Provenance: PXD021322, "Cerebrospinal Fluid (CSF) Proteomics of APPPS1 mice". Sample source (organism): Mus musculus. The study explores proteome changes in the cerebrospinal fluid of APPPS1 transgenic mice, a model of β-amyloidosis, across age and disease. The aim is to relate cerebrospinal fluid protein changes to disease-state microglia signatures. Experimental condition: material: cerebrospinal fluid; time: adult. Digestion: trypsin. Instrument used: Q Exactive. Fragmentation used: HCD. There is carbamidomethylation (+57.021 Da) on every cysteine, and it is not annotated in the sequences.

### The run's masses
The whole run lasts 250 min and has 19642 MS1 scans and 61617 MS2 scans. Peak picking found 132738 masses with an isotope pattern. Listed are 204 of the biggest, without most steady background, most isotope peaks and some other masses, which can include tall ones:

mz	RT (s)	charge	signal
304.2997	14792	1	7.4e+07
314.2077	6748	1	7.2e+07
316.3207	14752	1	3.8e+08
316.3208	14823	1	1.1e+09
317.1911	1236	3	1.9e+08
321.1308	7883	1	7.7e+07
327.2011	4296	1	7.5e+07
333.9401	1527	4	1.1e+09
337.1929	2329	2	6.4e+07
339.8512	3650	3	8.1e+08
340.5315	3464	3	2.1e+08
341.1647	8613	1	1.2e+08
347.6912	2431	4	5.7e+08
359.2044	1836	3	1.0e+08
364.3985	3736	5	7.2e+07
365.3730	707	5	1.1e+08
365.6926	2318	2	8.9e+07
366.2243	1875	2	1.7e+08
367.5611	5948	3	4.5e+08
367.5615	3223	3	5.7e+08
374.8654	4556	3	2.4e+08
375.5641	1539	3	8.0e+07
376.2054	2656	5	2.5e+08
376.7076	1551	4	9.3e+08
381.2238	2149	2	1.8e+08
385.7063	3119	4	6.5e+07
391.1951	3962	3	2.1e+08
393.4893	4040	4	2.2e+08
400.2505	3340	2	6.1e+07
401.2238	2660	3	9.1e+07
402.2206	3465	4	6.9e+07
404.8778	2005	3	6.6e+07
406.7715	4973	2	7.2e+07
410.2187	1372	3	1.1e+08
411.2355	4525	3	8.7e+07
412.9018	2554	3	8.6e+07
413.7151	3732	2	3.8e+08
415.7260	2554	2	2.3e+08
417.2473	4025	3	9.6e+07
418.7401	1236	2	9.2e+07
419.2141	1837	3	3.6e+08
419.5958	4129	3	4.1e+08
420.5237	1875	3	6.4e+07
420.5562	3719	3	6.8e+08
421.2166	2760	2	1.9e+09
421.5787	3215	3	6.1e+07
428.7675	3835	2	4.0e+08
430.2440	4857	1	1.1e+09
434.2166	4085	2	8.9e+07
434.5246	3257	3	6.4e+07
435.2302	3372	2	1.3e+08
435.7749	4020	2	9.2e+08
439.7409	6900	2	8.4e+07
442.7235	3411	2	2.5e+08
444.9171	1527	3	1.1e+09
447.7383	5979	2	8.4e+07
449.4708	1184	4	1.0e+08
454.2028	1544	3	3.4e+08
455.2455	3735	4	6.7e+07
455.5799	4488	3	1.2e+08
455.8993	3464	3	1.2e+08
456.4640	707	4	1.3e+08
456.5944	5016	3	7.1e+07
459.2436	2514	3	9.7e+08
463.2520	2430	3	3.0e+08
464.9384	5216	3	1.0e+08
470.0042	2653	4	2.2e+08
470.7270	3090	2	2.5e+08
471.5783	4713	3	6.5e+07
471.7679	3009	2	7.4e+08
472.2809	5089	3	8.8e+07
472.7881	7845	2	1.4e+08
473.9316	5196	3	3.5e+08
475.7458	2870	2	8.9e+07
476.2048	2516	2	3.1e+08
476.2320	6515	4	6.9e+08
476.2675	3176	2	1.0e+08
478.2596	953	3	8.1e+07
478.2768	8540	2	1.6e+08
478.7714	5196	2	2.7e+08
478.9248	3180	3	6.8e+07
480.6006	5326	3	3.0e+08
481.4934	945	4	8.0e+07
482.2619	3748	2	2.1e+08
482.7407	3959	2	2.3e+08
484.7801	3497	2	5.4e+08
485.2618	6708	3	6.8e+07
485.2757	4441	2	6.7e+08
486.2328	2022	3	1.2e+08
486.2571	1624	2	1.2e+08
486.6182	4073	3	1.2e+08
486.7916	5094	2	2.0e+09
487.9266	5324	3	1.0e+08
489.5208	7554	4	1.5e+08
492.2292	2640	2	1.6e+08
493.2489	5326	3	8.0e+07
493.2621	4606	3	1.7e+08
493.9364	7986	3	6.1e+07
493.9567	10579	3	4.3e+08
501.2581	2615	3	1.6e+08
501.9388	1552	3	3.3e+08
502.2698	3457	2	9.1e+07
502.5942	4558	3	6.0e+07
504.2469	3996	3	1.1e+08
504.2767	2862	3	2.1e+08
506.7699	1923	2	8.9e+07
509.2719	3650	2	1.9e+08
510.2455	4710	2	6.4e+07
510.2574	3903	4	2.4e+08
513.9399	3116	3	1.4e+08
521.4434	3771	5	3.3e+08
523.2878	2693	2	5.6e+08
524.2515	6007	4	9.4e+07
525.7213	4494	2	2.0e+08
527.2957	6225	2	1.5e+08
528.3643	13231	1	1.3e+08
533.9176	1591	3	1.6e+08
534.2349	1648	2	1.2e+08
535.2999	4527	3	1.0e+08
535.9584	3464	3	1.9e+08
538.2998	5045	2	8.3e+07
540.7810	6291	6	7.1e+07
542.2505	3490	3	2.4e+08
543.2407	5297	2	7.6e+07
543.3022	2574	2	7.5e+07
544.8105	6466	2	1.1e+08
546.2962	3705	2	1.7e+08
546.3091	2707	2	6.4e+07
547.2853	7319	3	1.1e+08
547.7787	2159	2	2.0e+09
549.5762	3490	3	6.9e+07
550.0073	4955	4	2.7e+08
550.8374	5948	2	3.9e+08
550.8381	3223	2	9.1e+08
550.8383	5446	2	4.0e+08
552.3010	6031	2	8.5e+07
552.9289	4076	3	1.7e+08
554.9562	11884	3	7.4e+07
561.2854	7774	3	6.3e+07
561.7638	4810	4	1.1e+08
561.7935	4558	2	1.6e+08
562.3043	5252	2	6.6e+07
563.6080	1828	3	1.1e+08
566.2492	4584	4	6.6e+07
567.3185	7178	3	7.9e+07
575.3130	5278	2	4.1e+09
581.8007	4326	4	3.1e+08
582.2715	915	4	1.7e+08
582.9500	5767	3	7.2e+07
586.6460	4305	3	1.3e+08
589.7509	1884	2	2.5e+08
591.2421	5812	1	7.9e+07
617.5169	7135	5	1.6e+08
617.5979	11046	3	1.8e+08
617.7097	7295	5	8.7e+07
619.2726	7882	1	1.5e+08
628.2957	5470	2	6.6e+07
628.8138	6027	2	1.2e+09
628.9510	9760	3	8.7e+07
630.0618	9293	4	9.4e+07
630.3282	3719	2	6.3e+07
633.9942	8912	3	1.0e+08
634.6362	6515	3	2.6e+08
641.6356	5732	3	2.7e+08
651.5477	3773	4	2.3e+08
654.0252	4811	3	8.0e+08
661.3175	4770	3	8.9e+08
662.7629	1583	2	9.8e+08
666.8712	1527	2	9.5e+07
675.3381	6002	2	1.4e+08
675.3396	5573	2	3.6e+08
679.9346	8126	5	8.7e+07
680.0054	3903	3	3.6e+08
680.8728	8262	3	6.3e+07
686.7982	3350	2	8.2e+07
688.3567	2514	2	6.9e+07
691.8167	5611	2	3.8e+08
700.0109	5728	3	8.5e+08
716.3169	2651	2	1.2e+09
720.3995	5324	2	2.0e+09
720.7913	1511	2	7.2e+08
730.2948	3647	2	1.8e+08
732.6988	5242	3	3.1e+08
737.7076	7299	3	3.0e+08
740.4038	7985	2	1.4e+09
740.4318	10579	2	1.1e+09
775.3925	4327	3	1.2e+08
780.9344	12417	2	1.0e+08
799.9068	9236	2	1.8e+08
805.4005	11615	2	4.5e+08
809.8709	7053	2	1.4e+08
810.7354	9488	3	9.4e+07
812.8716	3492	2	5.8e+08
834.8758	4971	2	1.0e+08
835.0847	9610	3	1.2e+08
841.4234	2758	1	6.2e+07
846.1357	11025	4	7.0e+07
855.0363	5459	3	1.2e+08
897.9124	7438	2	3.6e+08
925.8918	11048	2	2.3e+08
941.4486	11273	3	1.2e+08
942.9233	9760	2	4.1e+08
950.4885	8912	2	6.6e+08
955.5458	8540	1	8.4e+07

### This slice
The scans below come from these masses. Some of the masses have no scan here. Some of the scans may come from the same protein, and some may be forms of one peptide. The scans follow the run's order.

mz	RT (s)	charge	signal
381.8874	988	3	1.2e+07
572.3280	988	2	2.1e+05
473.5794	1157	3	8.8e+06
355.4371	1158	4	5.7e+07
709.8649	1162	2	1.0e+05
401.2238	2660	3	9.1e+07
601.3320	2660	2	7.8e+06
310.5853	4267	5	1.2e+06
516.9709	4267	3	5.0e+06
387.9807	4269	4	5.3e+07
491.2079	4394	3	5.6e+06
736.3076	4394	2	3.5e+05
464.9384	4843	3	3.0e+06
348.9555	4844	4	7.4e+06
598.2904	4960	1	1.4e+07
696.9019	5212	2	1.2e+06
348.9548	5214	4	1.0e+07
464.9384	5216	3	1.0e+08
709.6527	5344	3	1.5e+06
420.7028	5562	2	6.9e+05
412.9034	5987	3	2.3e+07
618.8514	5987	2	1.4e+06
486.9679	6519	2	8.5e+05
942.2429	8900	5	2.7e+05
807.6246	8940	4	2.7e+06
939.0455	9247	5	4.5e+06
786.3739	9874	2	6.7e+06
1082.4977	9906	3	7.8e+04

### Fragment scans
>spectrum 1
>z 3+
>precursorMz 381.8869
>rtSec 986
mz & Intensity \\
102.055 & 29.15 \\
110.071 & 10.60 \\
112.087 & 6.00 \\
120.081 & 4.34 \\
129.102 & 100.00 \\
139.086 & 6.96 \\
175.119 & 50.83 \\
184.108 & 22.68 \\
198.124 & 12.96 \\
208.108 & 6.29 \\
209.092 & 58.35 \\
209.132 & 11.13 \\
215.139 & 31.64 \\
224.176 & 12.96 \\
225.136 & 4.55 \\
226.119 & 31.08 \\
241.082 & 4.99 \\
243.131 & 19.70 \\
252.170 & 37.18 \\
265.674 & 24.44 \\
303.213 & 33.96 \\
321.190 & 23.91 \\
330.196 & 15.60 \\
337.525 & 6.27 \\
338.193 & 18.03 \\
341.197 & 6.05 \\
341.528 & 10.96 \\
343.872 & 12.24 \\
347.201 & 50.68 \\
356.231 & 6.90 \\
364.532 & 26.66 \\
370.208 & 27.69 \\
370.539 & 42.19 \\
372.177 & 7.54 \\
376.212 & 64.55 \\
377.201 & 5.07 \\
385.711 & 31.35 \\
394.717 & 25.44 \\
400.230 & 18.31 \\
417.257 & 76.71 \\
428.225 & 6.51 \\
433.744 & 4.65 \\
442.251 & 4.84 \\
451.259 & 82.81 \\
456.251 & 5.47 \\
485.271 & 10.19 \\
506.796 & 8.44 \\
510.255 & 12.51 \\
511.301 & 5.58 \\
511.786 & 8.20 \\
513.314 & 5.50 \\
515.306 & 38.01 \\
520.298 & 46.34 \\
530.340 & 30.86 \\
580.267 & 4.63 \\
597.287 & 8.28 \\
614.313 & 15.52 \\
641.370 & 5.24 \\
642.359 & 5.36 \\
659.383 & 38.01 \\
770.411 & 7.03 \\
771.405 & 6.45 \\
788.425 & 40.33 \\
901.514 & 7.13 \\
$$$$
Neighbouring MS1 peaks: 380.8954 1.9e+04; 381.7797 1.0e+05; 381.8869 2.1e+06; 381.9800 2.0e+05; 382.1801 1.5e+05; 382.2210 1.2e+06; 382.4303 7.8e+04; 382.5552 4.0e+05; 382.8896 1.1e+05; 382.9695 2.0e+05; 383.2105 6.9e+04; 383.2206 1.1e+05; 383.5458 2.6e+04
Ranking:
#1 NKLEELNKR [almost certain, 99%]
From: Autotaxin (Enpp2, Q9R1E6)
Labelled peaks: 102.06 = E immonium, 112.09 = R-NH3 immonium, 175.12 = y1, 209.13 = y3^2, 225.14 = b2-H2O, 226.12 = b2-NH3, 265.67 = y4^2, 303.21 = y2, 321.19 = y5-H2O^2, 330.20 = y5^2, 343.87 = y8^3, 356.23 = b3, 372.18 = internal LEE, 376.21 = parent-NH3^3, 385.71 = y6-H2O^2, 394.72 = y6^2, 400.23 = y3-NH3, 417.26 = y3, 442.25 = y7-H2O^2, 451.26 = y7^2, 485.27 = b4, 506.80 = y8-NH3^2, 513.31 = y4-NH3, 515.31 = y8^2, 530.34 = y4, 597.29 = b5-NH3, 614.31 = b5, 641.37 = y5-H2O, 642.36 = y5-NH3, 659.38 = y5, 770.41 = y6-H2O, 771.41 = y6-NH3, 788.43 = y6, 901.51 = y7

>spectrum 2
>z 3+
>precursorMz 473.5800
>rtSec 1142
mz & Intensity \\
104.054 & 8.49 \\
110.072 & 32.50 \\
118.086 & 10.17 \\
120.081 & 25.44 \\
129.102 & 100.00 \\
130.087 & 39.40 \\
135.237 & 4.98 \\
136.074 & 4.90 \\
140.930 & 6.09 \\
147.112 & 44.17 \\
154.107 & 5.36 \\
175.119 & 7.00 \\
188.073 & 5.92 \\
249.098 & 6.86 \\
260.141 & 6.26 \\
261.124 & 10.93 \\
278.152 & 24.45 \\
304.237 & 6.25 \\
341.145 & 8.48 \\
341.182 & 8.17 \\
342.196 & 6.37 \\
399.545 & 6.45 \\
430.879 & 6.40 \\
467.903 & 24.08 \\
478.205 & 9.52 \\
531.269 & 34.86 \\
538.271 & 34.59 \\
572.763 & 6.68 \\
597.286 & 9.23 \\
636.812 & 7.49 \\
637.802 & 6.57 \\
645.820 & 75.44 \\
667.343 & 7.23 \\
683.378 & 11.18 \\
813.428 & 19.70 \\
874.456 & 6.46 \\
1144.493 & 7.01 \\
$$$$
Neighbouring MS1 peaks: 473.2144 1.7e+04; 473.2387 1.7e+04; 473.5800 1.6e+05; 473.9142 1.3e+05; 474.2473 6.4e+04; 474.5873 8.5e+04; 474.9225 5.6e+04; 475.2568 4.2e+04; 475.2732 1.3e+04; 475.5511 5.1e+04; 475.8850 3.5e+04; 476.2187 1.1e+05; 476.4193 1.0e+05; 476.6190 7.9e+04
Ranking:
#1 KPDQHFKPYMK [almost certain, 99%]
From: Autotaxin (Enpp2, Q9R1E6)
Labelled peaks: 104.05 = M immonium, 110.07 = H immonium, 120.08 = F immonium, 129.10 = y1-H2O, 130.09 = y1-NH3, 136.07 = Y immonium, 147.11 = y1, 260.14 = y2-H2O, 261.12 = y2-NH3, 278.15 = y2, 341.15 = internal PDQ, 341.18 = b3, 430.88 = y10^3, 467.90 = parent-NH3^3, 478.21 = internal PDQH, 531.27 = y8-NH3^2, 538.27 = y4, 597.29 = y9^2, 636.81 = b10^2, 645.82 = y10^2, 813.43 = y6

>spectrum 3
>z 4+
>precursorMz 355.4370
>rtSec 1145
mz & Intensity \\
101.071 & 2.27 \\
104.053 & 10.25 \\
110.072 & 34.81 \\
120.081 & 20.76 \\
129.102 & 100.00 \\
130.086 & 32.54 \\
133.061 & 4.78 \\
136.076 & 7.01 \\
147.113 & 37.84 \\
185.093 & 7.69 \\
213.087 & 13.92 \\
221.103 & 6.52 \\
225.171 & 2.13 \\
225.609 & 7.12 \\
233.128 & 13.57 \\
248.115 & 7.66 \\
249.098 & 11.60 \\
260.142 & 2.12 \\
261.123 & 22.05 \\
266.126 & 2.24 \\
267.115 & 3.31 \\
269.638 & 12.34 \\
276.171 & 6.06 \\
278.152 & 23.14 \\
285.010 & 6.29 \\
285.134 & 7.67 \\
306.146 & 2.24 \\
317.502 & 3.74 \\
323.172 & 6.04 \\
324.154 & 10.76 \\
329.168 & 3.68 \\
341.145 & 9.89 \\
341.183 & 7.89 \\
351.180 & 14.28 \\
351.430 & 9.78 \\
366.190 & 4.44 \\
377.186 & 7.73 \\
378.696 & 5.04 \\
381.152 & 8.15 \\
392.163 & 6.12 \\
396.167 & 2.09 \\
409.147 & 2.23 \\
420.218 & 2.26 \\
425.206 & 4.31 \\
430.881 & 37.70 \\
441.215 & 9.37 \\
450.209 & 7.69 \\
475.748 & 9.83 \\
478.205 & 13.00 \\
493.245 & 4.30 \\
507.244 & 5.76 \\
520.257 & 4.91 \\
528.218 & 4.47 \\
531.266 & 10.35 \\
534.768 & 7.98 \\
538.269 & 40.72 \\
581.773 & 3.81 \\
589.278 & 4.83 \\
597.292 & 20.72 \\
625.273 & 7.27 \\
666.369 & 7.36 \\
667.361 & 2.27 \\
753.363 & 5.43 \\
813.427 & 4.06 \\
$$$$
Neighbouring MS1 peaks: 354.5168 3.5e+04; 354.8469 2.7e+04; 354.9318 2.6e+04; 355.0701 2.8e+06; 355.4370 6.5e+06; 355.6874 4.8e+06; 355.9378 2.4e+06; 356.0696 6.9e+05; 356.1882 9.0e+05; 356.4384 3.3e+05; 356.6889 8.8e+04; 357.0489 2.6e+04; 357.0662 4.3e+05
Same neutral mass as scan 2, in a different charge state and at about the same time. The peaks in common include that scan's b3, y1, y2, y4, y6, y9^2 and y10^3.
Ranking:
#1 KPDQHFKPYMK [almost certain, 99%]
From: Autotaxin (Enpp2, Q9R1E6)
Labelled peaks: 101.07 = Q immonium, 104.05 = M immonium, 110.07 = H immonium, 120.08 = F immonium, 129.10 = y1-H2O, 130.09 = y1-NH3, 136.08 = Y immonium, 147.11 = y1, 185.09 = internal PD-CO, 213.09 = internal PD, 260.14 = y2-H2O, 261.12 = y2-NH3, 266.13 = internal QH, 269.64 = y4^2, 276.17 = internal FK, 278.15 = y2, 285.13 = internal HF, 317.50 = y7^3, 323.17 = b3-H2O, 324.15 = b3-NH3, 341.15 = internal PDQ, 341.18 = b3, 351.18 = parent-NH3^4, 351.43 = parent-NH3^4 iso1, 377.19 = b6^2, 381.15 = internal DQH, 392.16 = internal PYM, 430.88 = y10^3, 441.22 = y3, 475.75 = y7^2, 478.21 = internal PDQH, 520.26 = y4-H2O, 528.22 = internal DQHF, 531.27 = y8-NH3^2, 538.27 = y4, 589.28 = b5-NH3, 597.29 = y9^2, 625.27 = internal PDQHF, 666.37 = y5, 753.36 = b6, 813.43 = y6

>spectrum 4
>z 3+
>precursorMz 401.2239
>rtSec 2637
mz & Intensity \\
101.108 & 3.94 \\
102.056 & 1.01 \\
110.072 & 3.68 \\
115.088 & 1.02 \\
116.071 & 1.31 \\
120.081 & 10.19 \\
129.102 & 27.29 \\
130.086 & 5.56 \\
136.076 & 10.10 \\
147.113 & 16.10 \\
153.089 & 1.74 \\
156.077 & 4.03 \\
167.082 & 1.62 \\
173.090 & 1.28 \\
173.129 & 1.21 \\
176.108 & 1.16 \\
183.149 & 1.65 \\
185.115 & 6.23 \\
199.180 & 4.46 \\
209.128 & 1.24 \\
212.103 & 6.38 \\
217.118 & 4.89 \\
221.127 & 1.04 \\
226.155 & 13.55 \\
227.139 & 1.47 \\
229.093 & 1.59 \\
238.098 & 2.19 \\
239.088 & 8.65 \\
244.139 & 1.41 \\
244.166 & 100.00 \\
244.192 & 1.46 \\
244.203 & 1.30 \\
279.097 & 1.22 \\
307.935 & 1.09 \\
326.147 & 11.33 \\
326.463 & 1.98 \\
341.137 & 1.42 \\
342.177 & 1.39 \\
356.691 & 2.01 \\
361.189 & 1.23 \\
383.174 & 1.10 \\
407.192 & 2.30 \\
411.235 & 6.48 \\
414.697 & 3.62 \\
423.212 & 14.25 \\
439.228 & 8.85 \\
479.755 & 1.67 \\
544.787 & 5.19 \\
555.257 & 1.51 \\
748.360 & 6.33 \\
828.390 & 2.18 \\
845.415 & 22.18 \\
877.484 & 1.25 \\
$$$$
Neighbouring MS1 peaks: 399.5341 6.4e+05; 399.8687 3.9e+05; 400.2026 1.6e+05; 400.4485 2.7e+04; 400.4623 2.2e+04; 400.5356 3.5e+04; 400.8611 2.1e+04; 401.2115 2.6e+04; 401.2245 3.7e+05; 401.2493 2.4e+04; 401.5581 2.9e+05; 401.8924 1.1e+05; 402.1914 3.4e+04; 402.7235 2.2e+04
Ranking:
#1 IPNNLKYDPK [almost certain, 98%]
From: Autotaxin (Enpp2, Q9R1E6)
Labelled peaks: 101.11 = K immonium, 129.10 = y1-H2O, 130.09 = y1-NH3, 136.08 = Y immonium, 147.11 = y1, 183.15 = a2, 212.10 = internal PN, 226.16 = y2-H2O, 227.14 = y2-NH3, 229.09 = internal NN, 244.17 = y2, 279.10 = internal YD, 326.15 = internal PNN, 342.18 = internal NNL, 407.19 = internal KYD, 411.24 = a4, 439.23 = b4, 479.76 = b8^2, 544.79 = y9^2, 877.48 = y7

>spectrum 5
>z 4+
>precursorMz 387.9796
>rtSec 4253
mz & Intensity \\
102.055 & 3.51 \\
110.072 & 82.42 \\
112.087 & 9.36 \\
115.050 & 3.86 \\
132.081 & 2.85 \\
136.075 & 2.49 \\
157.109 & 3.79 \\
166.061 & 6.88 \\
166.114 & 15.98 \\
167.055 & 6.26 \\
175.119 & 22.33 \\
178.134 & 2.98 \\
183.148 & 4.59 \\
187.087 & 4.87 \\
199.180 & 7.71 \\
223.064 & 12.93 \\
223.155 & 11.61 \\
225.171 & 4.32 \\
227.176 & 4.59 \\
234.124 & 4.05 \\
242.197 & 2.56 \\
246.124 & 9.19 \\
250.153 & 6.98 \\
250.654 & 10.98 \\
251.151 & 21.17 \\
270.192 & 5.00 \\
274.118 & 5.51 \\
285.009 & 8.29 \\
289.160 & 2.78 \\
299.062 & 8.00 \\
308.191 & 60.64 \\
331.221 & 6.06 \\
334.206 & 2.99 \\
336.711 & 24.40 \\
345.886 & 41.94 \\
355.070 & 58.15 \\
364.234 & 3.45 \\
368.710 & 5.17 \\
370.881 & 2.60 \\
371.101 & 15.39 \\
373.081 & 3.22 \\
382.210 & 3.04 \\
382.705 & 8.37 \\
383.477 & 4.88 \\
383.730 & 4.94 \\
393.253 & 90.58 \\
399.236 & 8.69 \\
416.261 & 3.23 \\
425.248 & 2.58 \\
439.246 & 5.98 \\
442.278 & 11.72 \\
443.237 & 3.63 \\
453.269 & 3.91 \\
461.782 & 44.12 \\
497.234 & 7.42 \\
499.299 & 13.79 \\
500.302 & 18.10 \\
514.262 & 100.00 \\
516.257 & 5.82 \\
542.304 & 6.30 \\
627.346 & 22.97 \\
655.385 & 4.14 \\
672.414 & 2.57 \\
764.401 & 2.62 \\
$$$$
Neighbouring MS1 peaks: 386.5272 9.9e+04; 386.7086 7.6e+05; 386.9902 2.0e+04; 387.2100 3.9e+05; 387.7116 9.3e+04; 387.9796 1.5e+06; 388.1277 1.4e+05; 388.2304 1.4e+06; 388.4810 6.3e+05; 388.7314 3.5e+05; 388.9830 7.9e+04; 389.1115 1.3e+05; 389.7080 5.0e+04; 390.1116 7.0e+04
Ranking:
#1 RIEDLHLLVERR [almost certain, 99%]
From: Autotaxin (Enpp2, Q9R1E6)
Labelled peaks: 102.06 = E immonium, 110.07 = H immonium, 112.09 = R-NH3 immonium, 157.11 = y1-H2O, 166.11 = y2^2, 175.12 = y1, 199.18 = internal LL-CO, 223.16 = internal LH-CO, 227.18 = internal LL, 242.20 = a2, 251.15 = internal LH, 270.19 = b2, 308.19 = y7^3, 331.22 = y2, 336.71 = y5^2, 345.89 = y8^3, 364.23 = internal LHL, 382.21 = b3-NH3, 382.71 = b6^2, 383.48 = parent-H2O^4, 383.73 = parent-H2O^4 iso1, 393.25 = y6^2, 399.24 = b3, 439.25 = b7^2, 443.24 = y3-NH3, 453.27 = y7-NH3^2, 461.78 = y7^2, 497.23 = b4-NH3, 514.26 = b4, 542.30 = y4-NH3, 627.35 = b5, 655.39 = y5-NH3, 672.41 = y5, 764.40 = b6

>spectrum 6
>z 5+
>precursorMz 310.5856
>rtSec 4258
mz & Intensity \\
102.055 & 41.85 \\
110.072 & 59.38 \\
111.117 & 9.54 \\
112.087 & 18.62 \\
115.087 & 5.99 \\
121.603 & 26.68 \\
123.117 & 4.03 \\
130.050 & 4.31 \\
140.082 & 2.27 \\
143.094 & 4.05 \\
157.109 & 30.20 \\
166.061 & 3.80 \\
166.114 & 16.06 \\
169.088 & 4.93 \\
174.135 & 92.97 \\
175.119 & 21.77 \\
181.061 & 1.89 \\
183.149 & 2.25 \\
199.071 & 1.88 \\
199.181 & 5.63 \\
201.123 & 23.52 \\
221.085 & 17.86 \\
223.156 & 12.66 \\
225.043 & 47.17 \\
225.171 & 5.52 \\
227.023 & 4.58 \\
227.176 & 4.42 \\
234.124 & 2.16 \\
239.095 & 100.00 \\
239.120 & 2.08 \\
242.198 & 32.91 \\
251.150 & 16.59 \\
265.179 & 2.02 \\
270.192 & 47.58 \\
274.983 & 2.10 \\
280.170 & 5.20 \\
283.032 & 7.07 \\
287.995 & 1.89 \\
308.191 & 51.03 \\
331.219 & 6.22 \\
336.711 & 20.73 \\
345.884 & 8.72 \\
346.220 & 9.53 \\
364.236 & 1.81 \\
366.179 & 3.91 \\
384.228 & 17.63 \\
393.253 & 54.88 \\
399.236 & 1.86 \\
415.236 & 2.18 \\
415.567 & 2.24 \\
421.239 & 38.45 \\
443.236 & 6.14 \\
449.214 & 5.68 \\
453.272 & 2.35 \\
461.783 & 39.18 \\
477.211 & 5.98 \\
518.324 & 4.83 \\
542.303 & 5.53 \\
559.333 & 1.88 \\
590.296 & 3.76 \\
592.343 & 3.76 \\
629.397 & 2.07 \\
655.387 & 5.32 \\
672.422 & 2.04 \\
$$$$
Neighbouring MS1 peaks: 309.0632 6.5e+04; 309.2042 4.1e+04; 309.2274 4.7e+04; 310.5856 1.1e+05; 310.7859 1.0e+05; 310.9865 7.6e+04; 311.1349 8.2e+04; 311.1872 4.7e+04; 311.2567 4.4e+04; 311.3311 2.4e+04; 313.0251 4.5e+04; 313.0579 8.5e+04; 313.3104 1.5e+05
Same neutral mass as scan 5, in a different charge state and at about the same time. The peaks in common include that scan's y2, y2^2, y5, y5^2, y6^2, y7^2, y7^3 and y8^3.
Ranking:
#1 RIEDLHLLVERR [almost certain, 99%]
From: Autotaxin (Enpp2, Q9R1E6)
Labelled peaks: 102.06 = E immonium, 110.07 = H immonium, 112.09 = R-NH3 immonium, 157.11 = y1-H2O, 166.11 = y2^2, 175.12 = y1, 199.18 = internal LL-CO, 223.16 = internal LH-CO, 227.18 = internal LL, 242.20 = a2, 251.15 = internal LH, 270.19 = b2, 280.17 = y4^2, 308.19 = y7^3, 331.22 = y2, 336.71 = y5^2, 345.88 = y8^3, 346.22 = y8^3 iso1, 364.24 = internal LHL, 366.18 = internal DLH, 384.23 = y9^3, 393.25 = y6^2, 399.24 = b3, 443.24 = y3-NH3, 453.27 = y7-NH3^2, 461.78 = y7^2, 518.32 = y8^2, 542.30 = y4-NH3, 559.33 = y4, 655.39 = y5-NH3, 672.42 = y5

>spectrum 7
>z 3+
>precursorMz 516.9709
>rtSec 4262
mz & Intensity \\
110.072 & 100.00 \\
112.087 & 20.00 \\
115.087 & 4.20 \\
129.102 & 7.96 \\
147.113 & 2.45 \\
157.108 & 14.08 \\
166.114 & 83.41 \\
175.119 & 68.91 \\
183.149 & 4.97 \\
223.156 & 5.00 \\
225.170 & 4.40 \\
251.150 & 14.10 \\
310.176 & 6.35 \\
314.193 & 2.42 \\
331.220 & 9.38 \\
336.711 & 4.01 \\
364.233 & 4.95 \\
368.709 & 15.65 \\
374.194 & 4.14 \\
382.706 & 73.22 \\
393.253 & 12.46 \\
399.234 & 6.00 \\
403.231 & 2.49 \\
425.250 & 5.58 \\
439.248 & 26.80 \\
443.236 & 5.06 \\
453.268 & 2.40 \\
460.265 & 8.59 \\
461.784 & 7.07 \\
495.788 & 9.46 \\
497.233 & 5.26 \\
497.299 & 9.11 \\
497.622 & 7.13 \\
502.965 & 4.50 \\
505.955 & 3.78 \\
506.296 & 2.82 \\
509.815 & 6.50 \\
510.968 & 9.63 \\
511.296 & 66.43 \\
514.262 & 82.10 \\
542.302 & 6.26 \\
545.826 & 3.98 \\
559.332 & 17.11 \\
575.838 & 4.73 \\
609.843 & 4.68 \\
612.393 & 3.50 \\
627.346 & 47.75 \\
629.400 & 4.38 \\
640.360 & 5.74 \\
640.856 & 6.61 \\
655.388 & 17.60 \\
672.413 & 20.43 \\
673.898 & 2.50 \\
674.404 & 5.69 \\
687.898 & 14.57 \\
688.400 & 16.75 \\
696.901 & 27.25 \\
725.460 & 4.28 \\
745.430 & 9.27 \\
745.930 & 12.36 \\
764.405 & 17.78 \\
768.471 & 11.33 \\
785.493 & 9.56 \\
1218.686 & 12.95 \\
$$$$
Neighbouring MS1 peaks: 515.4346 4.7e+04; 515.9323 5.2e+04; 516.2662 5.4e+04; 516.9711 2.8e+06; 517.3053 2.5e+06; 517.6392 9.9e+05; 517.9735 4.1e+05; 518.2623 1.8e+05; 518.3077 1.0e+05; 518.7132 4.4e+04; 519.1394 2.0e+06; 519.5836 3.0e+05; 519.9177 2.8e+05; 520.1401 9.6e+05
The same neutral mass as scan 6, in a different charge state and at about the same time. Shared peaks include that scan's y1, y2, y2^2, y4, y5, y5^2, y6^2 and y7^2.
Ranking:
#1 RIEDLHLLVERR [almost certain, 99%]
From: Autotaxin (Enpp2, Q9R1E6)
Labelled peaks: 110.07 = H immonium, 112.09 = R-NH3 immonium, 157.11 = y1-H2O, 166.11 = y2^2, 175.12 = y1, 223.16 = internal LH-CO, 251.15 = internal LH, 314.19 = y2-NH3, 331.22 = y2, 336.71 = y5^2, 364.23 = internal LHL, 374.19 = b6-NH3^2, 382.71 = b6^2, 393.25 = y6^2, 399.23 = b3, 439.25 = b7^2, 443.24 = y3-NH3, 453.27 = y7-NH3^2, 460.27 = y3, 461.78 = y7^2, 495.79 = b8^2, 497.23 = b4-NH3, 509.82 = y8-NH3^2, 510.97 = parent-H2O^3, 511.30 = parent-NH3^3, 514.26 = b4, 542.30 = y4-NH3, 559.33 = y4, 575.84 = y9^2, 609.84 = b10^2, 627.35 = b5, 640.36 = y10^2, 640.86 = y10^2 iso1, 655.39 = y5-NH3, 672.41 = y5, 687.90 = b11^2, 688.40 = b11^2 iso1, 696.90 = y11^2, 764.41 = b6, 768.47 = y6-NH3, 785.49 = y6, 1218.69 = b10

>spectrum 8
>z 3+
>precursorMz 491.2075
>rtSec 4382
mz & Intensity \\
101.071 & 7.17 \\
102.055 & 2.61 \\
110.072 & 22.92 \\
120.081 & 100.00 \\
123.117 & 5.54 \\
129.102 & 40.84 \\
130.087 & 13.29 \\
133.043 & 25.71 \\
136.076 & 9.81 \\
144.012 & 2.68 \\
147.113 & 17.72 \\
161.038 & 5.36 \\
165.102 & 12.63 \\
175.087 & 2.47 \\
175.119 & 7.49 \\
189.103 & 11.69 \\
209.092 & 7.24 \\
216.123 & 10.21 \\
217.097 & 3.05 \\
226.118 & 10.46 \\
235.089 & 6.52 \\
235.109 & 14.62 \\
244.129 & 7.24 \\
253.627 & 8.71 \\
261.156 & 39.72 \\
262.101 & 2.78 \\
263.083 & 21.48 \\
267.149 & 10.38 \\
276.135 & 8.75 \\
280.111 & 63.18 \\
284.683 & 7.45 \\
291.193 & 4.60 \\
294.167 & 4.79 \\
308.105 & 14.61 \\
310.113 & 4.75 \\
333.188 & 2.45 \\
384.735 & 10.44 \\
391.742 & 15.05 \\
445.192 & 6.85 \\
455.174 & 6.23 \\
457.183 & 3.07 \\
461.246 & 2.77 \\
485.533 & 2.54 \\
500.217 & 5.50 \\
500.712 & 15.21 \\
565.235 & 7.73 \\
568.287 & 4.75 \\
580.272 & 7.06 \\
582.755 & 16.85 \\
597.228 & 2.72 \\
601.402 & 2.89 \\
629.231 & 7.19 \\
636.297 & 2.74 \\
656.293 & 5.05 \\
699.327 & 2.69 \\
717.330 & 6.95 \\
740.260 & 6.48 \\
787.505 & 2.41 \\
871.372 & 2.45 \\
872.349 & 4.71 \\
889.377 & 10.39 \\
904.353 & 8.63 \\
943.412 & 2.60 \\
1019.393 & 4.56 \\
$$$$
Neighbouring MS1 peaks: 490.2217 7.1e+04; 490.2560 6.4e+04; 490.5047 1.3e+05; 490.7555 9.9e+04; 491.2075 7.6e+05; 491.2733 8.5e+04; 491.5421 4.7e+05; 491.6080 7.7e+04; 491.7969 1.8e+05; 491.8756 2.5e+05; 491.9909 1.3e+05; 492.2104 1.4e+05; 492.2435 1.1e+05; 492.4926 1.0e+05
Ranking:
#1 CFFQGDHGFDNK [almost certain, 99%]
From: Autotaxin (Enpp2, Q9R1E6)
Labelled peaks: 101.07 = Q immonium, 110.07 = H immonium, 120.08 = F immonium, 129.10 = y1-H2O, 130.09 = y1-NH3, 133.04 = a1, 147.11 = y1, 244.13 = y2-NH3, 261.16 = y2, 276.14 = internal FQ, 280.11 = a2, 308.11 = b2, 310.11 = internal GDH, 445.19 = y8^2, 455.17 = b3, 457.18 = internal DHGF, 485.53 = parent-NH3^3, 500.22 = y9-H2O^2, 500.71 = y9-NH3^2, 580.27 = y5, 582.76 = y10^2, 597.23 = b10-H2O^2, 656.29 = y11^2, 717.33 = y6, 871.37 = y8-H2O, 872.35 = y8-NH3, 889.38 = y8

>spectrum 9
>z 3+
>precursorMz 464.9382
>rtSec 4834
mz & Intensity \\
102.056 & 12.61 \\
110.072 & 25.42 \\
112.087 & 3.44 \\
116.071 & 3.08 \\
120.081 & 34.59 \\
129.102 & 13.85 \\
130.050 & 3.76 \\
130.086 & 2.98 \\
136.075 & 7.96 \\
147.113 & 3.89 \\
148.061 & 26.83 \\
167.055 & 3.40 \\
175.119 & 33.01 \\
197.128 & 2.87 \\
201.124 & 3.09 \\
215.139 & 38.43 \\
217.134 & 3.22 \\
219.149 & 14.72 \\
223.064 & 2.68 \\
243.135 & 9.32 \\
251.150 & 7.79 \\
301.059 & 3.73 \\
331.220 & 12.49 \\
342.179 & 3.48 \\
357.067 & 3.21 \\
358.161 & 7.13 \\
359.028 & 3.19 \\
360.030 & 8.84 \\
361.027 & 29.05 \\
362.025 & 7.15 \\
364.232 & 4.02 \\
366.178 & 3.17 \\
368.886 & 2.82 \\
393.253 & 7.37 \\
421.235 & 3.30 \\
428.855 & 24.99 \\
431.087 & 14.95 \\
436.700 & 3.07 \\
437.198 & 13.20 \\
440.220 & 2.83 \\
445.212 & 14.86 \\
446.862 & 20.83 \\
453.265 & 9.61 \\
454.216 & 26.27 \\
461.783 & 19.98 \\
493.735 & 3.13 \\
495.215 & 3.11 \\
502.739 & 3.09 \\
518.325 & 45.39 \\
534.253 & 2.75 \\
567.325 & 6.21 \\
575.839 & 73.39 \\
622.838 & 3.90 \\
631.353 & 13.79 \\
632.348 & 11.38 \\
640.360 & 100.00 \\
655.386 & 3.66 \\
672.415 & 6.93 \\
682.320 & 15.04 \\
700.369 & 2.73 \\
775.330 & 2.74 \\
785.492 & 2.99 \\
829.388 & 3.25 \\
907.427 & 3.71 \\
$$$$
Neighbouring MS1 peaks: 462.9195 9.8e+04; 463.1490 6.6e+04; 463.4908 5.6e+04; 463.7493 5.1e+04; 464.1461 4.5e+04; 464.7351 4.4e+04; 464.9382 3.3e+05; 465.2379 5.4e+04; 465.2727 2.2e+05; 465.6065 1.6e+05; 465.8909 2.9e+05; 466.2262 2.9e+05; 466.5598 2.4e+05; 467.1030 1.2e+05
Compared with scan 5, this peptide measures about 156.10 Da lighter. The peaks in common include that scan's y1, y2, y5, y6^2 and y7^2. Moved by the same mass: that scan's b3 to 243.14 (b2 here), b4 to 358.16 (b3 here).
Ranking:
#1 IEDLHLLVERR [almost certain, 99%]
From: Autotaxin (Enpp2, Q9R1E6)
Labelled peaks: 102.06 = E immonium, 110.07 = H immonium, 112.09 = R-NH3 immonium, 175.12 = y1, 215.14 = a2, 243.14 = b2, 251.15 = internal LH, 331.22 = y2, 358.16 = b3, 364.23 = internal LHL, 366.18 = internal DLH, 393.25 = y6^2, 453.27 = y7-NH3^2, 461.78 = y7^2, 518.33 = y8^2, 567.33 = y9-NH3^2, 575.84 = y9^2, 631.35 = y10-H2O^2, 640.36 = y10^2, 655.39 = y5-NH3, 672.42 = y5

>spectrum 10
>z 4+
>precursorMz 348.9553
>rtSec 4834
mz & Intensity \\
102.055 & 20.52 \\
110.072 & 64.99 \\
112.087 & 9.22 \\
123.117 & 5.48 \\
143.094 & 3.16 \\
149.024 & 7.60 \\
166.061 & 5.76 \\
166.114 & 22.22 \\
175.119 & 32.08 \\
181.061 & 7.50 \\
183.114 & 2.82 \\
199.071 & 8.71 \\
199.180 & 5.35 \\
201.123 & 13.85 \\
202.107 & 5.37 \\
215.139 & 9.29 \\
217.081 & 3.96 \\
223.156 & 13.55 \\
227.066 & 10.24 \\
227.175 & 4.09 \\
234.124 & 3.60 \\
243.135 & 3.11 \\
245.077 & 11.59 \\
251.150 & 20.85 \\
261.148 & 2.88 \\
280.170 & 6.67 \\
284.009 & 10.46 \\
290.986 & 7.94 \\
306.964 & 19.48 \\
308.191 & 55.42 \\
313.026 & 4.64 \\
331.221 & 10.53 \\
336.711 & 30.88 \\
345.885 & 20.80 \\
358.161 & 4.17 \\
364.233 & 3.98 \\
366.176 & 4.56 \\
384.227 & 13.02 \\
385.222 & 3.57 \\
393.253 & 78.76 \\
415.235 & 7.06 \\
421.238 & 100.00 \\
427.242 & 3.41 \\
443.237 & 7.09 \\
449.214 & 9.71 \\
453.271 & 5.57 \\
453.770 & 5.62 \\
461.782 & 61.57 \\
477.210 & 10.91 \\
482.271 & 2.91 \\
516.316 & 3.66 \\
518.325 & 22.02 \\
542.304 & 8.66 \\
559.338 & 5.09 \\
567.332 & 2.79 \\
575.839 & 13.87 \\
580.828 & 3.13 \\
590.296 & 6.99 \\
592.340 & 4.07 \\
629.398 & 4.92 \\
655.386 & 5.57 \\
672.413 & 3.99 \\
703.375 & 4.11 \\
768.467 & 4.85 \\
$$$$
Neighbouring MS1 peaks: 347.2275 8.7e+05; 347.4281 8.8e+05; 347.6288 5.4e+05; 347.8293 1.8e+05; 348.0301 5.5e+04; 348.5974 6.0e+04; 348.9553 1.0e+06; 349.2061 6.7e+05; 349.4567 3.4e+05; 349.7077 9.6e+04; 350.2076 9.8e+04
Same neutral mass as scan 9, at another charge and at about the same time. The peaks in common include that scan's b3, y1, y2, y5, y6^2, y7^2, y8^2 and y9^2.
Ranking:
#1 IEDLHLLVERR [almost certain, 99%]
From: Autotaxin (Enpp2, Q9R1E6)
Labelled peaks: 102.06 = E immonium, 110.07 = H immonium, 112.09 = R-NH3 immonium, 166.11 = y2^2, 175.12 = y1, 199.18 = internal LL-CO, 215.14 = a2, 217.08 = internal ED-CO, 223.16 = internal LH-CO, 227.07 = internal ED-H2O, 227.18 = internal LL, 243.14 = b2, 245.08 = internal ED, 251.15 = internal LH, 280.17 = y4^2, 308.19 = y7^3, 331.22 = y2, 336.71 = y5^2, 345.89 = y8^3, 358.16 = b3, 364.23 = internal LHL, 366.18 = internal DLH, 384.23 = y9^3, 385.22 = internal VER, 393.25 = y6^2, 427.24 = y10^3, 443.24 = y3-NH3, 453.27 = y7-NH3^2, 453.77 = y7-NH3^2 iso1, 461.78 = y7^2, 518.33 = y8^2, 542.30 = y4-NH3, 575.84 = y9^2, 590.30 = b5-H2O, 655.39 = y5-NH3, 672.41 = y5, 703.38 = b6-H2O, 768.47 = y6-NH3

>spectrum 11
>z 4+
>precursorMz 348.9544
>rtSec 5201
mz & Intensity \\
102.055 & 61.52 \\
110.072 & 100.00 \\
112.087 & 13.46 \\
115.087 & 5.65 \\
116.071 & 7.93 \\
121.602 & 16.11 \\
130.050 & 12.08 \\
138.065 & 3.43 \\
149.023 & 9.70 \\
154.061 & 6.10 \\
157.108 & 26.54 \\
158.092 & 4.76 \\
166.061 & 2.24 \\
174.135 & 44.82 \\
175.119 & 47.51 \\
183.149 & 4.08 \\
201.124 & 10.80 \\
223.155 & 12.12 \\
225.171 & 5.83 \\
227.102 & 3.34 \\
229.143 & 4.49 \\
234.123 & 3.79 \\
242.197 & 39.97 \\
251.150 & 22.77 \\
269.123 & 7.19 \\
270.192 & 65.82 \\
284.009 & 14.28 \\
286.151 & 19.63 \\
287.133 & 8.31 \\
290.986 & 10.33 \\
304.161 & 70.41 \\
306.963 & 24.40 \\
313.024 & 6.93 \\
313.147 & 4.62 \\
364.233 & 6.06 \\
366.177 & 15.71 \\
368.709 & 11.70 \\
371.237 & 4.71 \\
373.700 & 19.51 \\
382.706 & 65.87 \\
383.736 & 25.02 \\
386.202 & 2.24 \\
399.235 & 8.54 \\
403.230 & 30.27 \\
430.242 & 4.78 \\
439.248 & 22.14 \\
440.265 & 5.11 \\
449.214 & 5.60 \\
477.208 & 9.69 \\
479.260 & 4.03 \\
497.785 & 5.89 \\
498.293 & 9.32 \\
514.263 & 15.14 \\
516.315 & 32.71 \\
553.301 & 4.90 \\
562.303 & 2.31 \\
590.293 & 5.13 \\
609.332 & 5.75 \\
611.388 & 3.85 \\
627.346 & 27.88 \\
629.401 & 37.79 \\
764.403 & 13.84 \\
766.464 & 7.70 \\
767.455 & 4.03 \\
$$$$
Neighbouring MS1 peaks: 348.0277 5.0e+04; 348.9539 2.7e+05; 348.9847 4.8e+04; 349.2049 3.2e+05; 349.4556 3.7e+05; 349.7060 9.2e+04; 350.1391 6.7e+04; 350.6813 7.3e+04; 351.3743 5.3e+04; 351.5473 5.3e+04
Compared with scan 5, the neutral mass is about 156.10 Da lighter. Shared peaks include that scan's b2, b3, b4, b5, b6, b6^2, b7^2 and y1. Shifted by that mass, divided by the ion's charge: that scan's y5 to 516.32 (y4 here), y7^2 to 383.74 (y6^2 here).
Ranking:
#1 RIEDLHLLVER [almost certain, 99%]
From: Autotaxin (Enpp2, Q9R1E6)
Labelled peaks: 102.06 = E immonium, 110.07 = H immonium, 112.09 = R-NH3 immonium, 157.11 = y1-H2O, 158.09 = y1-NH3, 175.12 = y1, 223.16 = internal LH-CO, 242.20 = a2, 251.15 = internal LH, 270.19 = b2, 286.15 = y2-H2O, 287.13 = y2-NH3, 304.16 = y2, 364.23 = internal LHL, 366.18 = internal DLH, 371.24 = a3, 373.70 = b6-H2O^2, 382.71 = b6^2, 383.74 = y6^2, 386.20 = y3-NH3, 399.24 = b3, 403.23 = y3, 430.24 = b7-H2O^2, 439.25 = b7^2, 479.26 = internal DLHL, 497.79 = y8^2, 514.26 = b4, 516.32 = y4, 553.30 = y9-H2O^2, 562.30 = y9^2, 609.33 = b5-H2O, 611.39 = y5-H2O, 627.35 = b5, 629.40 = y5, 764.40 = b6, 766.46 = y6

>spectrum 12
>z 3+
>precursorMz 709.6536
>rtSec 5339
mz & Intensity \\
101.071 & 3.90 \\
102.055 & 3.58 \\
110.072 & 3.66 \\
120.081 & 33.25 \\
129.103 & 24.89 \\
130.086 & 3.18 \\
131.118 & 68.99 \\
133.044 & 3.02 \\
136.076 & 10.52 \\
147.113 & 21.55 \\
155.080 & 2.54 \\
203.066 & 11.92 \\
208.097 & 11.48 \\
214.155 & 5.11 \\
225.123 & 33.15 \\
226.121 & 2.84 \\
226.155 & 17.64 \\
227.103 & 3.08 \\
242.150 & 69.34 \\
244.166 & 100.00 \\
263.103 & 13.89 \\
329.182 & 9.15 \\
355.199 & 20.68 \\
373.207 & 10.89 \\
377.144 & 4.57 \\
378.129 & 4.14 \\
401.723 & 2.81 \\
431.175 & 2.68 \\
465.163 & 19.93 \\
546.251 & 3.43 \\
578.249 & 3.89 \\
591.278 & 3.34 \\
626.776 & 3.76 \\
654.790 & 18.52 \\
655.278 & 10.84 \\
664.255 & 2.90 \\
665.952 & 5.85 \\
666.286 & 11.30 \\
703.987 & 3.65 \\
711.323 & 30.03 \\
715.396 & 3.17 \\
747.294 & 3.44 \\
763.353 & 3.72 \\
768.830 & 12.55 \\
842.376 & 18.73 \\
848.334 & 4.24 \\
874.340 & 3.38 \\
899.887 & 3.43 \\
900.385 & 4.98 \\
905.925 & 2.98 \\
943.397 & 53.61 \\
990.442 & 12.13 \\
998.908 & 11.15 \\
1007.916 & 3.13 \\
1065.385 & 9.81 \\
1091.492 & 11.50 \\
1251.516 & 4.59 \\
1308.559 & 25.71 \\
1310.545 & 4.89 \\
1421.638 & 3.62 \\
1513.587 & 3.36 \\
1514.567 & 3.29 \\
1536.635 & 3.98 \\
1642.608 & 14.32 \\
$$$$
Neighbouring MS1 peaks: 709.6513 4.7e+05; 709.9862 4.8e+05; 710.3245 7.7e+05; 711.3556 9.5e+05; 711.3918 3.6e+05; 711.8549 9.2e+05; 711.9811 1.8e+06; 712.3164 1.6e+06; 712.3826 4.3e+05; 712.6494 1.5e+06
Ranking:
#1 LQSDFDLGCTCDDKVEPK [almost certain, 99%]
From: Autotaxin (Enpp2, Q9R1E6)
Labelled peaks: 101.07 = Q immonium, 102.06 = E immonium, 120.08 = F immonium, 129.10 = y1-H2O, 130.09 = y1-NH3, 133.04 = C(cam) immonium, 147.11 = y1, 203.07 = internal SD, 214.16 = a2, 225.12 = b2-NH3, 226.16 = y2-H2O, 227.10 = internal EP, 242.15 = b2, 244.17 = y2, 263.10 = internal DF, 329.18 = b3, 355.20 = y3-H2O, 373.21 = y3, 378.13 = internal DFD, 465.16 = internal SDFD, 546.25 = y9^2, 591.28 = b5, 654.79 = y11^2, 703.99 = parent-NH3^3, 711.32 = y12^2, 715.40 = y6, 768.83 = y13^2, 842.38 = y14^2, 899.89 = y15^2, 900.39 = y15^2 iso1, 943.40 = y16^2, 990.44 = y8, 998.91 = y17-NH3^2, 1091.49 = y9, 1251.52 = y10, 1308.56 = y11, 1421.64 = y12

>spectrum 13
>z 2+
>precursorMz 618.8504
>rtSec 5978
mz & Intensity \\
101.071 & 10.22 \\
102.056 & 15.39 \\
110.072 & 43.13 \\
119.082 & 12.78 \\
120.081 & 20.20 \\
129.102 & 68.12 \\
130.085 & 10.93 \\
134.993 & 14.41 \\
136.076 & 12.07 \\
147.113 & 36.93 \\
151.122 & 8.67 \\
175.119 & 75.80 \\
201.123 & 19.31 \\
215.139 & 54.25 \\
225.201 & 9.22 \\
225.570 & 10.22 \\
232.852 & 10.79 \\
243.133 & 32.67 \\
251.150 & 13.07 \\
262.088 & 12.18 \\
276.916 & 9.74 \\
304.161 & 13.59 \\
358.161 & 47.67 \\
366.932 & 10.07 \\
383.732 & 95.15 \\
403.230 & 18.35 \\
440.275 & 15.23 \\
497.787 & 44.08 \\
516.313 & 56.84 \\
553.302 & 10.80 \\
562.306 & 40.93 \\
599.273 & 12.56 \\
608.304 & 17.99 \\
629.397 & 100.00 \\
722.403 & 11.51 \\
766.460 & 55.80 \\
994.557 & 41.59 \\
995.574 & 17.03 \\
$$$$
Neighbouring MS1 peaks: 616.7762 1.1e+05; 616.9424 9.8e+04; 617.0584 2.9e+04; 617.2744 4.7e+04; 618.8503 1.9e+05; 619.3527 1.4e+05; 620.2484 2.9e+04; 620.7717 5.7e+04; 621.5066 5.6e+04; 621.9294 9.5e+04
Relative to scan 11, this peptide measures about 156.10 Da lighter. Shared peaks include that scan's y2, y3, y4, y5, y6, y6^2, y8^2 and y9^2. Moved by the same mass: scan 11's b3 to 243.13 (b2 here), b4 to 358.16 (b3 here), b6 to 608.30 (b5 here).
Ranking:
#1 IEDLHLLVER [almost certain, 99%]
From: Autotaxin (Enpp2, Q9R1E6)
Labelled peaks: 102.06 = E immonium, 110.07 = H immonium, 175.12 = y1, 215.14 = a2, 243.13 = b2, 251.15 = internal LH, 304.16 = y2, 358.16 = b3, 383.73 = y6^2, 403.23 = y3, 440.28 = y7^2, 497.79 = y8^2, 516.31 = y4, 553.30 = y9-H2O^2, 562.31 = y9^2, 608.30 = b5, 629.40 = y5, 766.46 = y6

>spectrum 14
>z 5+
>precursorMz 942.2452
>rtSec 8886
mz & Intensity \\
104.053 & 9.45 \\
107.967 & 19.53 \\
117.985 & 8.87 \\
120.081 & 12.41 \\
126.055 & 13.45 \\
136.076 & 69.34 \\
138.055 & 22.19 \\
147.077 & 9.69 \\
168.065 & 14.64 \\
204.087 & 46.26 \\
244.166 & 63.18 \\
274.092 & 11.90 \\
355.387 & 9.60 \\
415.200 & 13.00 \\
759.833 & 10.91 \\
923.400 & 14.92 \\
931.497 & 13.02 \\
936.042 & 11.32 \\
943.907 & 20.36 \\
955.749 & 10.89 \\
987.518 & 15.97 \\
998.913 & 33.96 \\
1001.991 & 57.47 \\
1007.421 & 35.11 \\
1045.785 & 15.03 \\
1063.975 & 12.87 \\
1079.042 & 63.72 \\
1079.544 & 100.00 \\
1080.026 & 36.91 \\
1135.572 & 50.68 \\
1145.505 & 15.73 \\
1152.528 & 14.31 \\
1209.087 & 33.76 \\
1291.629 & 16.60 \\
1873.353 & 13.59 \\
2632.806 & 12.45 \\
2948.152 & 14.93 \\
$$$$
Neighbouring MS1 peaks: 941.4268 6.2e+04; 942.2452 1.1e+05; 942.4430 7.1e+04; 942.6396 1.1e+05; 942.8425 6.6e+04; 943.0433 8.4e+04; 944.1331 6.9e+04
Ranking:
#1 TNTFRPTLPEEVSRPNYPGIM[+15.9949]YLQSDFDLGCTCDDKVEPK at M+1 [about even, 50%]
#2 TNTFRPTLPEEVSRPNYP[+15.9949]GIMYLQSDFDLGCTCDDKVEPK at M+1 [less likely, 10%]
#3 another sequence or form [about even, 40%]
The fragments leave the site open.
From: Autotaxin (Enpp2, Q9R1E6), if the peptide is right
Labelled peaks for the leading candidate: 104.05 = M immonium, 120.08 = F immonium, 136.08 = Y immonium, 244.17 = y2, 415.20 = internal PGIM[+15.9949], 759.83 = y13-H2O^2, 931.50 = b8, 998.91 = y17-NH3^2, 1001.99 = b17^2, 1007.42 = y17^2, 1063.98 = y18^2, 1079.04 = b19^2, 1079.54 = b19^2 iso1, 1135.57 = b20^2, 1145.51 = y19^2, 1209.09 = b21^2

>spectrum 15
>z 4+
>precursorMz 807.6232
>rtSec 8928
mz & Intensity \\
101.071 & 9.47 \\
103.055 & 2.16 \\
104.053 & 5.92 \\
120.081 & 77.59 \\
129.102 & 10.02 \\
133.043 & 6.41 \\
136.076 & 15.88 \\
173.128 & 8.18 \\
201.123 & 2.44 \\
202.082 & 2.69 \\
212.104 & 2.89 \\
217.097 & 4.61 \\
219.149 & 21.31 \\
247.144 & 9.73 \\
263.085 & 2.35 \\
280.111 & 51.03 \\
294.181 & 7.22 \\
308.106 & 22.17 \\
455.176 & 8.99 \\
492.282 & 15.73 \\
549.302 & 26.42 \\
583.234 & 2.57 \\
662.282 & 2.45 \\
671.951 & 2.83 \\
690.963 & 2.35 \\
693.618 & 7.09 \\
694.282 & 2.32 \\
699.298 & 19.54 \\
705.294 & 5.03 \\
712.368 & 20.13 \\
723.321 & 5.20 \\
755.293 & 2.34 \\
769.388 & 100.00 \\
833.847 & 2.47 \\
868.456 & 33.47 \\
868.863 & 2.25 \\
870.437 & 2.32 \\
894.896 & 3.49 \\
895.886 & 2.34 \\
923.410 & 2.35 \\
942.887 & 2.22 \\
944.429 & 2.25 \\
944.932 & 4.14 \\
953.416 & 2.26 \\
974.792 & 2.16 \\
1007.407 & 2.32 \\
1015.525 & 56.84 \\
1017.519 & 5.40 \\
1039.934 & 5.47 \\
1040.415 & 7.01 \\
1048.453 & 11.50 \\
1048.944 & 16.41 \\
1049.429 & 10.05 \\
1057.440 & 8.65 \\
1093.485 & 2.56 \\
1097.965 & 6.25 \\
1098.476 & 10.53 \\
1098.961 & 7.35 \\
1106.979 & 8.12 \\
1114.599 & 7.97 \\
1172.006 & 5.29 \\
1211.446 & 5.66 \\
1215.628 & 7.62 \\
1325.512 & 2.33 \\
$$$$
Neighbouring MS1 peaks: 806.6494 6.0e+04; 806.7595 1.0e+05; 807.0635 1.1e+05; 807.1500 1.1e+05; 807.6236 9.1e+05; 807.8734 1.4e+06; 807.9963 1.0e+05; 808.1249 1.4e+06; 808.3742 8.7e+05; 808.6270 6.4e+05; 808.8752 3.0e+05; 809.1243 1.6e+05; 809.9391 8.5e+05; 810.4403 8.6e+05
Ranking:
#1 CFFQGDHGFDNKVNSMQTVFVGYGPTFK [almost certain, 99%]
From: Autotaxin (Enpp2, Q9R1E6)
Labelled peaks: 101.07 = Q immonium, 104.05 = M immonium, 120.08 = F immonium, 129.10 = y1-H2O, 133.04 = a1, 136.08 = Y immonium, 173.13 = internal TV-CO, 201.12 = internal TV, 202.08 = internal NS, 219.15 = internal VF-CO, 247.14 = internal VF, 280.11 = a2, 294.18 = y2, 308.11 = b2, 455.18 = b3, 492.28 = y4, 549.30 = y5, 583.23 = b4, 705.29 = b18^3, 712.37 = y6, 755.29 = b6, 769.39 = y7, 833.85 = b14^2, 868.46 = y8, 868.86 = b15-NH3^2, 942.89 = b16^2, 1015.53 = y9, 1048.45 = b18-H2O^2, 1048.94 = b18-NH3^2, 1057.44 = b18^2, 1097.97 = b19-H2O^2, 1098.48 = b19-NH3^2, 1106.98 = b19^2, 1114.60 = y10, 1172.01 = b20-NH3^2, 1211.45 = b10, 1215.63 = y11, 1325.51 = b11

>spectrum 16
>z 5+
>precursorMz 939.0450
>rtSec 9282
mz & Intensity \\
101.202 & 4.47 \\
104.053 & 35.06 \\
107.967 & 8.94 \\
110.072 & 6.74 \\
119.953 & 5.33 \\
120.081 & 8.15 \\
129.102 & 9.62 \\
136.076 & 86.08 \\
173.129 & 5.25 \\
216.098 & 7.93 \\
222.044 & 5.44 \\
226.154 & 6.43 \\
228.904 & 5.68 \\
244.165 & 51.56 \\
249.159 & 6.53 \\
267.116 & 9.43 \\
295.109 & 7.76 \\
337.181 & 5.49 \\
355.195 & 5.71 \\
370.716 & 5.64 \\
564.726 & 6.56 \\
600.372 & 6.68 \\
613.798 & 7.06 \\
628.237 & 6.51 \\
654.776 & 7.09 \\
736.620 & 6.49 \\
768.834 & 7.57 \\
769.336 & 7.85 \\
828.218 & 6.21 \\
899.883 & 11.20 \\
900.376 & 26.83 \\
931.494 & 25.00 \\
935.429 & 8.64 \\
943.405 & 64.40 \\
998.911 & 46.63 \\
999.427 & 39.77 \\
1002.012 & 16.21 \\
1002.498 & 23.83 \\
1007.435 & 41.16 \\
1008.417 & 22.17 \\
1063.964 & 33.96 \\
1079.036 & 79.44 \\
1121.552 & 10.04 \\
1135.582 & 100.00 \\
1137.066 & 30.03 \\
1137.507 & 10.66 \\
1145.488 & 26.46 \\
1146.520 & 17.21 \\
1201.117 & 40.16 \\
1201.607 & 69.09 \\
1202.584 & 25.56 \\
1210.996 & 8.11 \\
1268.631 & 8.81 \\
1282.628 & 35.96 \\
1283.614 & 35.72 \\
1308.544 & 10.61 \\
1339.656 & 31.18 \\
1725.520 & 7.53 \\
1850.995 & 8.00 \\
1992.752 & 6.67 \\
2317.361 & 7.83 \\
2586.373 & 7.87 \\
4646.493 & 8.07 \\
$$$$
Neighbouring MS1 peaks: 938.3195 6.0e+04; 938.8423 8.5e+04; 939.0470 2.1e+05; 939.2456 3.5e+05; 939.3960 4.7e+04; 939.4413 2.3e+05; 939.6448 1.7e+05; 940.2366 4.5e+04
Ranking:
#1 TNTFRPTLPEEVSRPNYPGIMYLQSDFDLGCTCDDKVEPK at M+1 [highly likely, 90%]
From: Autotaxin (Enpp2, Q9R1E6)
Labelled peaks: 104.05 = M immonium, 120.08 = F immonium, 129.10 = y1-H2O, 136.08 = Y immonium, 216.10 = b2, 226.15 = y2-H2O, 244.17 = y2, 267.12 = internal MY-CO, 295.11 = internal MY, 355.20 = y3-H2O, 600.37 = y5, 654.78 = y11^2, 768.83 = y13^2, 769.34 = y13^2 iso1, 899.88 = y15^2, 931.49 = b8, 935.43 = parent-NH3^5, 943.41 = y16^2, 998.91 = y17-NH3^2, 1002.01 = b17^2, 1007.44 = y17^2, 1063.96 = y18^2, 1079.04 = b19^2, 1135.58 = b20^2, 1145.49 = y19^2, 1201.12 = b21^2, 1268.63 = b11-H2O, 1282.63 = b22^2, 1308.54 = y11

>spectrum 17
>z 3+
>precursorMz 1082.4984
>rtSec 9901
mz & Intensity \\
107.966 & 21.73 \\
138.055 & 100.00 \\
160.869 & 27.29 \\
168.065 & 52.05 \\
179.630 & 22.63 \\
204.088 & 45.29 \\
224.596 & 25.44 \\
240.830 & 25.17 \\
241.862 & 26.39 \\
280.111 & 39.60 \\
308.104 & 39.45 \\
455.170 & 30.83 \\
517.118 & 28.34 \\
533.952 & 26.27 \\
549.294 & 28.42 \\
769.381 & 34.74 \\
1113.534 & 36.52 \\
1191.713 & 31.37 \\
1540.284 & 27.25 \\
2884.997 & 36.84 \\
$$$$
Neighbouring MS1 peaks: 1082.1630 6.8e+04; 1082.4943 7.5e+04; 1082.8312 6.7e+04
Ranking:
#1 CFFQGDHGFDNKVNSM[+15.9949]QTVFVGYGPTFK at M+2 [about even, 55%]
#2 another sequence or form [about even, 45%]
From: Autotaxin (Enpp2, Q9R1E6), if the peptide is right
Labelled peaks: 280.11 = a2, 308.10 = b2, 455.17 = b3, 549.29 = y5, 769.38 = y7

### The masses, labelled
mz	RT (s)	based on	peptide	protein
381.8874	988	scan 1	NKLEELNKR	Enpp2
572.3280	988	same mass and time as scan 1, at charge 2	NKLEELNKR	Enpp2
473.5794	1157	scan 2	KPDQHFKPYMK	Enpp2
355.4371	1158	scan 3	KPDQHFKPYMK	Enpp2
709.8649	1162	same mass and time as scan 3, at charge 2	KPDQHFKPYMK	Enpp2
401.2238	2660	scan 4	IPNNLKYDPK	Enpp2
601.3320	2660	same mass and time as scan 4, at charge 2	IPNNLKYDPK	Enpp2
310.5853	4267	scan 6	RIEDLHLLVERR	Enpp2
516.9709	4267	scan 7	RIEDLHLLVERR	Enpp2
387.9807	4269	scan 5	RIEDLHLLVERR	Enpp2
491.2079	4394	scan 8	CFFQGDHGFDNK	Enpp2
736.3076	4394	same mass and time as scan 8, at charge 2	CFFQGDHGFDNK	Enpp2
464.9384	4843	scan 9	IEDLHLLVERR	Enpp2
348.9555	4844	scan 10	IEDLHLLVERR	Enpp2
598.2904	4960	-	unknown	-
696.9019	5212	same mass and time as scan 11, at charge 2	RIEDLHLLVER	Enpp2
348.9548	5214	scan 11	RIEDLHLLVER	Enpp2
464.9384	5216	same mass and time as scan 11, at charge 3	RIEDLHLLVER	Enpp2
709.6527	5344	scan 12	LQSDFDLGCTCDDKVEPK	Enpp2
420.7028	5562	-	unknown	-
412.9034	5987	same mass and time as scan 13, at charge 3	IEDLHLLVER	Enpp2
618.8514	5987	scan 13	IEDLHLLVER	Enpp2
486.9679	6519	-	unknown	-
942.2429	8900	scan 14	TNTFRPTLPEEVSRPNYPGIM[+15.9949]YLQSDFDLGCTCDDKVEPK at M+1 (uncertain)	Enpp2, if the peptide is right
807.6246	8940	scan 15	CFFQGDHGFDNKVNSMQTVFVGYGPTFK	Enpp2
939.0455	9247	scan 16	TNTFRPTLPEEVSRPNYPGIMYLQSDFDLGCTCDDKVEPK at M+1	Enpp2
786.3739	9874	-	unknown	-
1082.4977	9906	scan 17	CFFQGDHGFDNKVNSM[+15.9949]QTVFVGYGPTFK at M+2 (uncertain)	Enpp2, if the peptide is right

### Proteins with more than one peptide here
- Scans 1, 2, 3, 4, 5, 6, 7, 8, 9, 10, 11, 12, 13, 15 and 16: 11 peptides of Autotaxin (Enpp2, Q9R1E6). These scans cover residues 396-405, 415-425, 439-450, 468-495 and 536-584 of its 862 residues. Scans 14 and 17 may belong here too.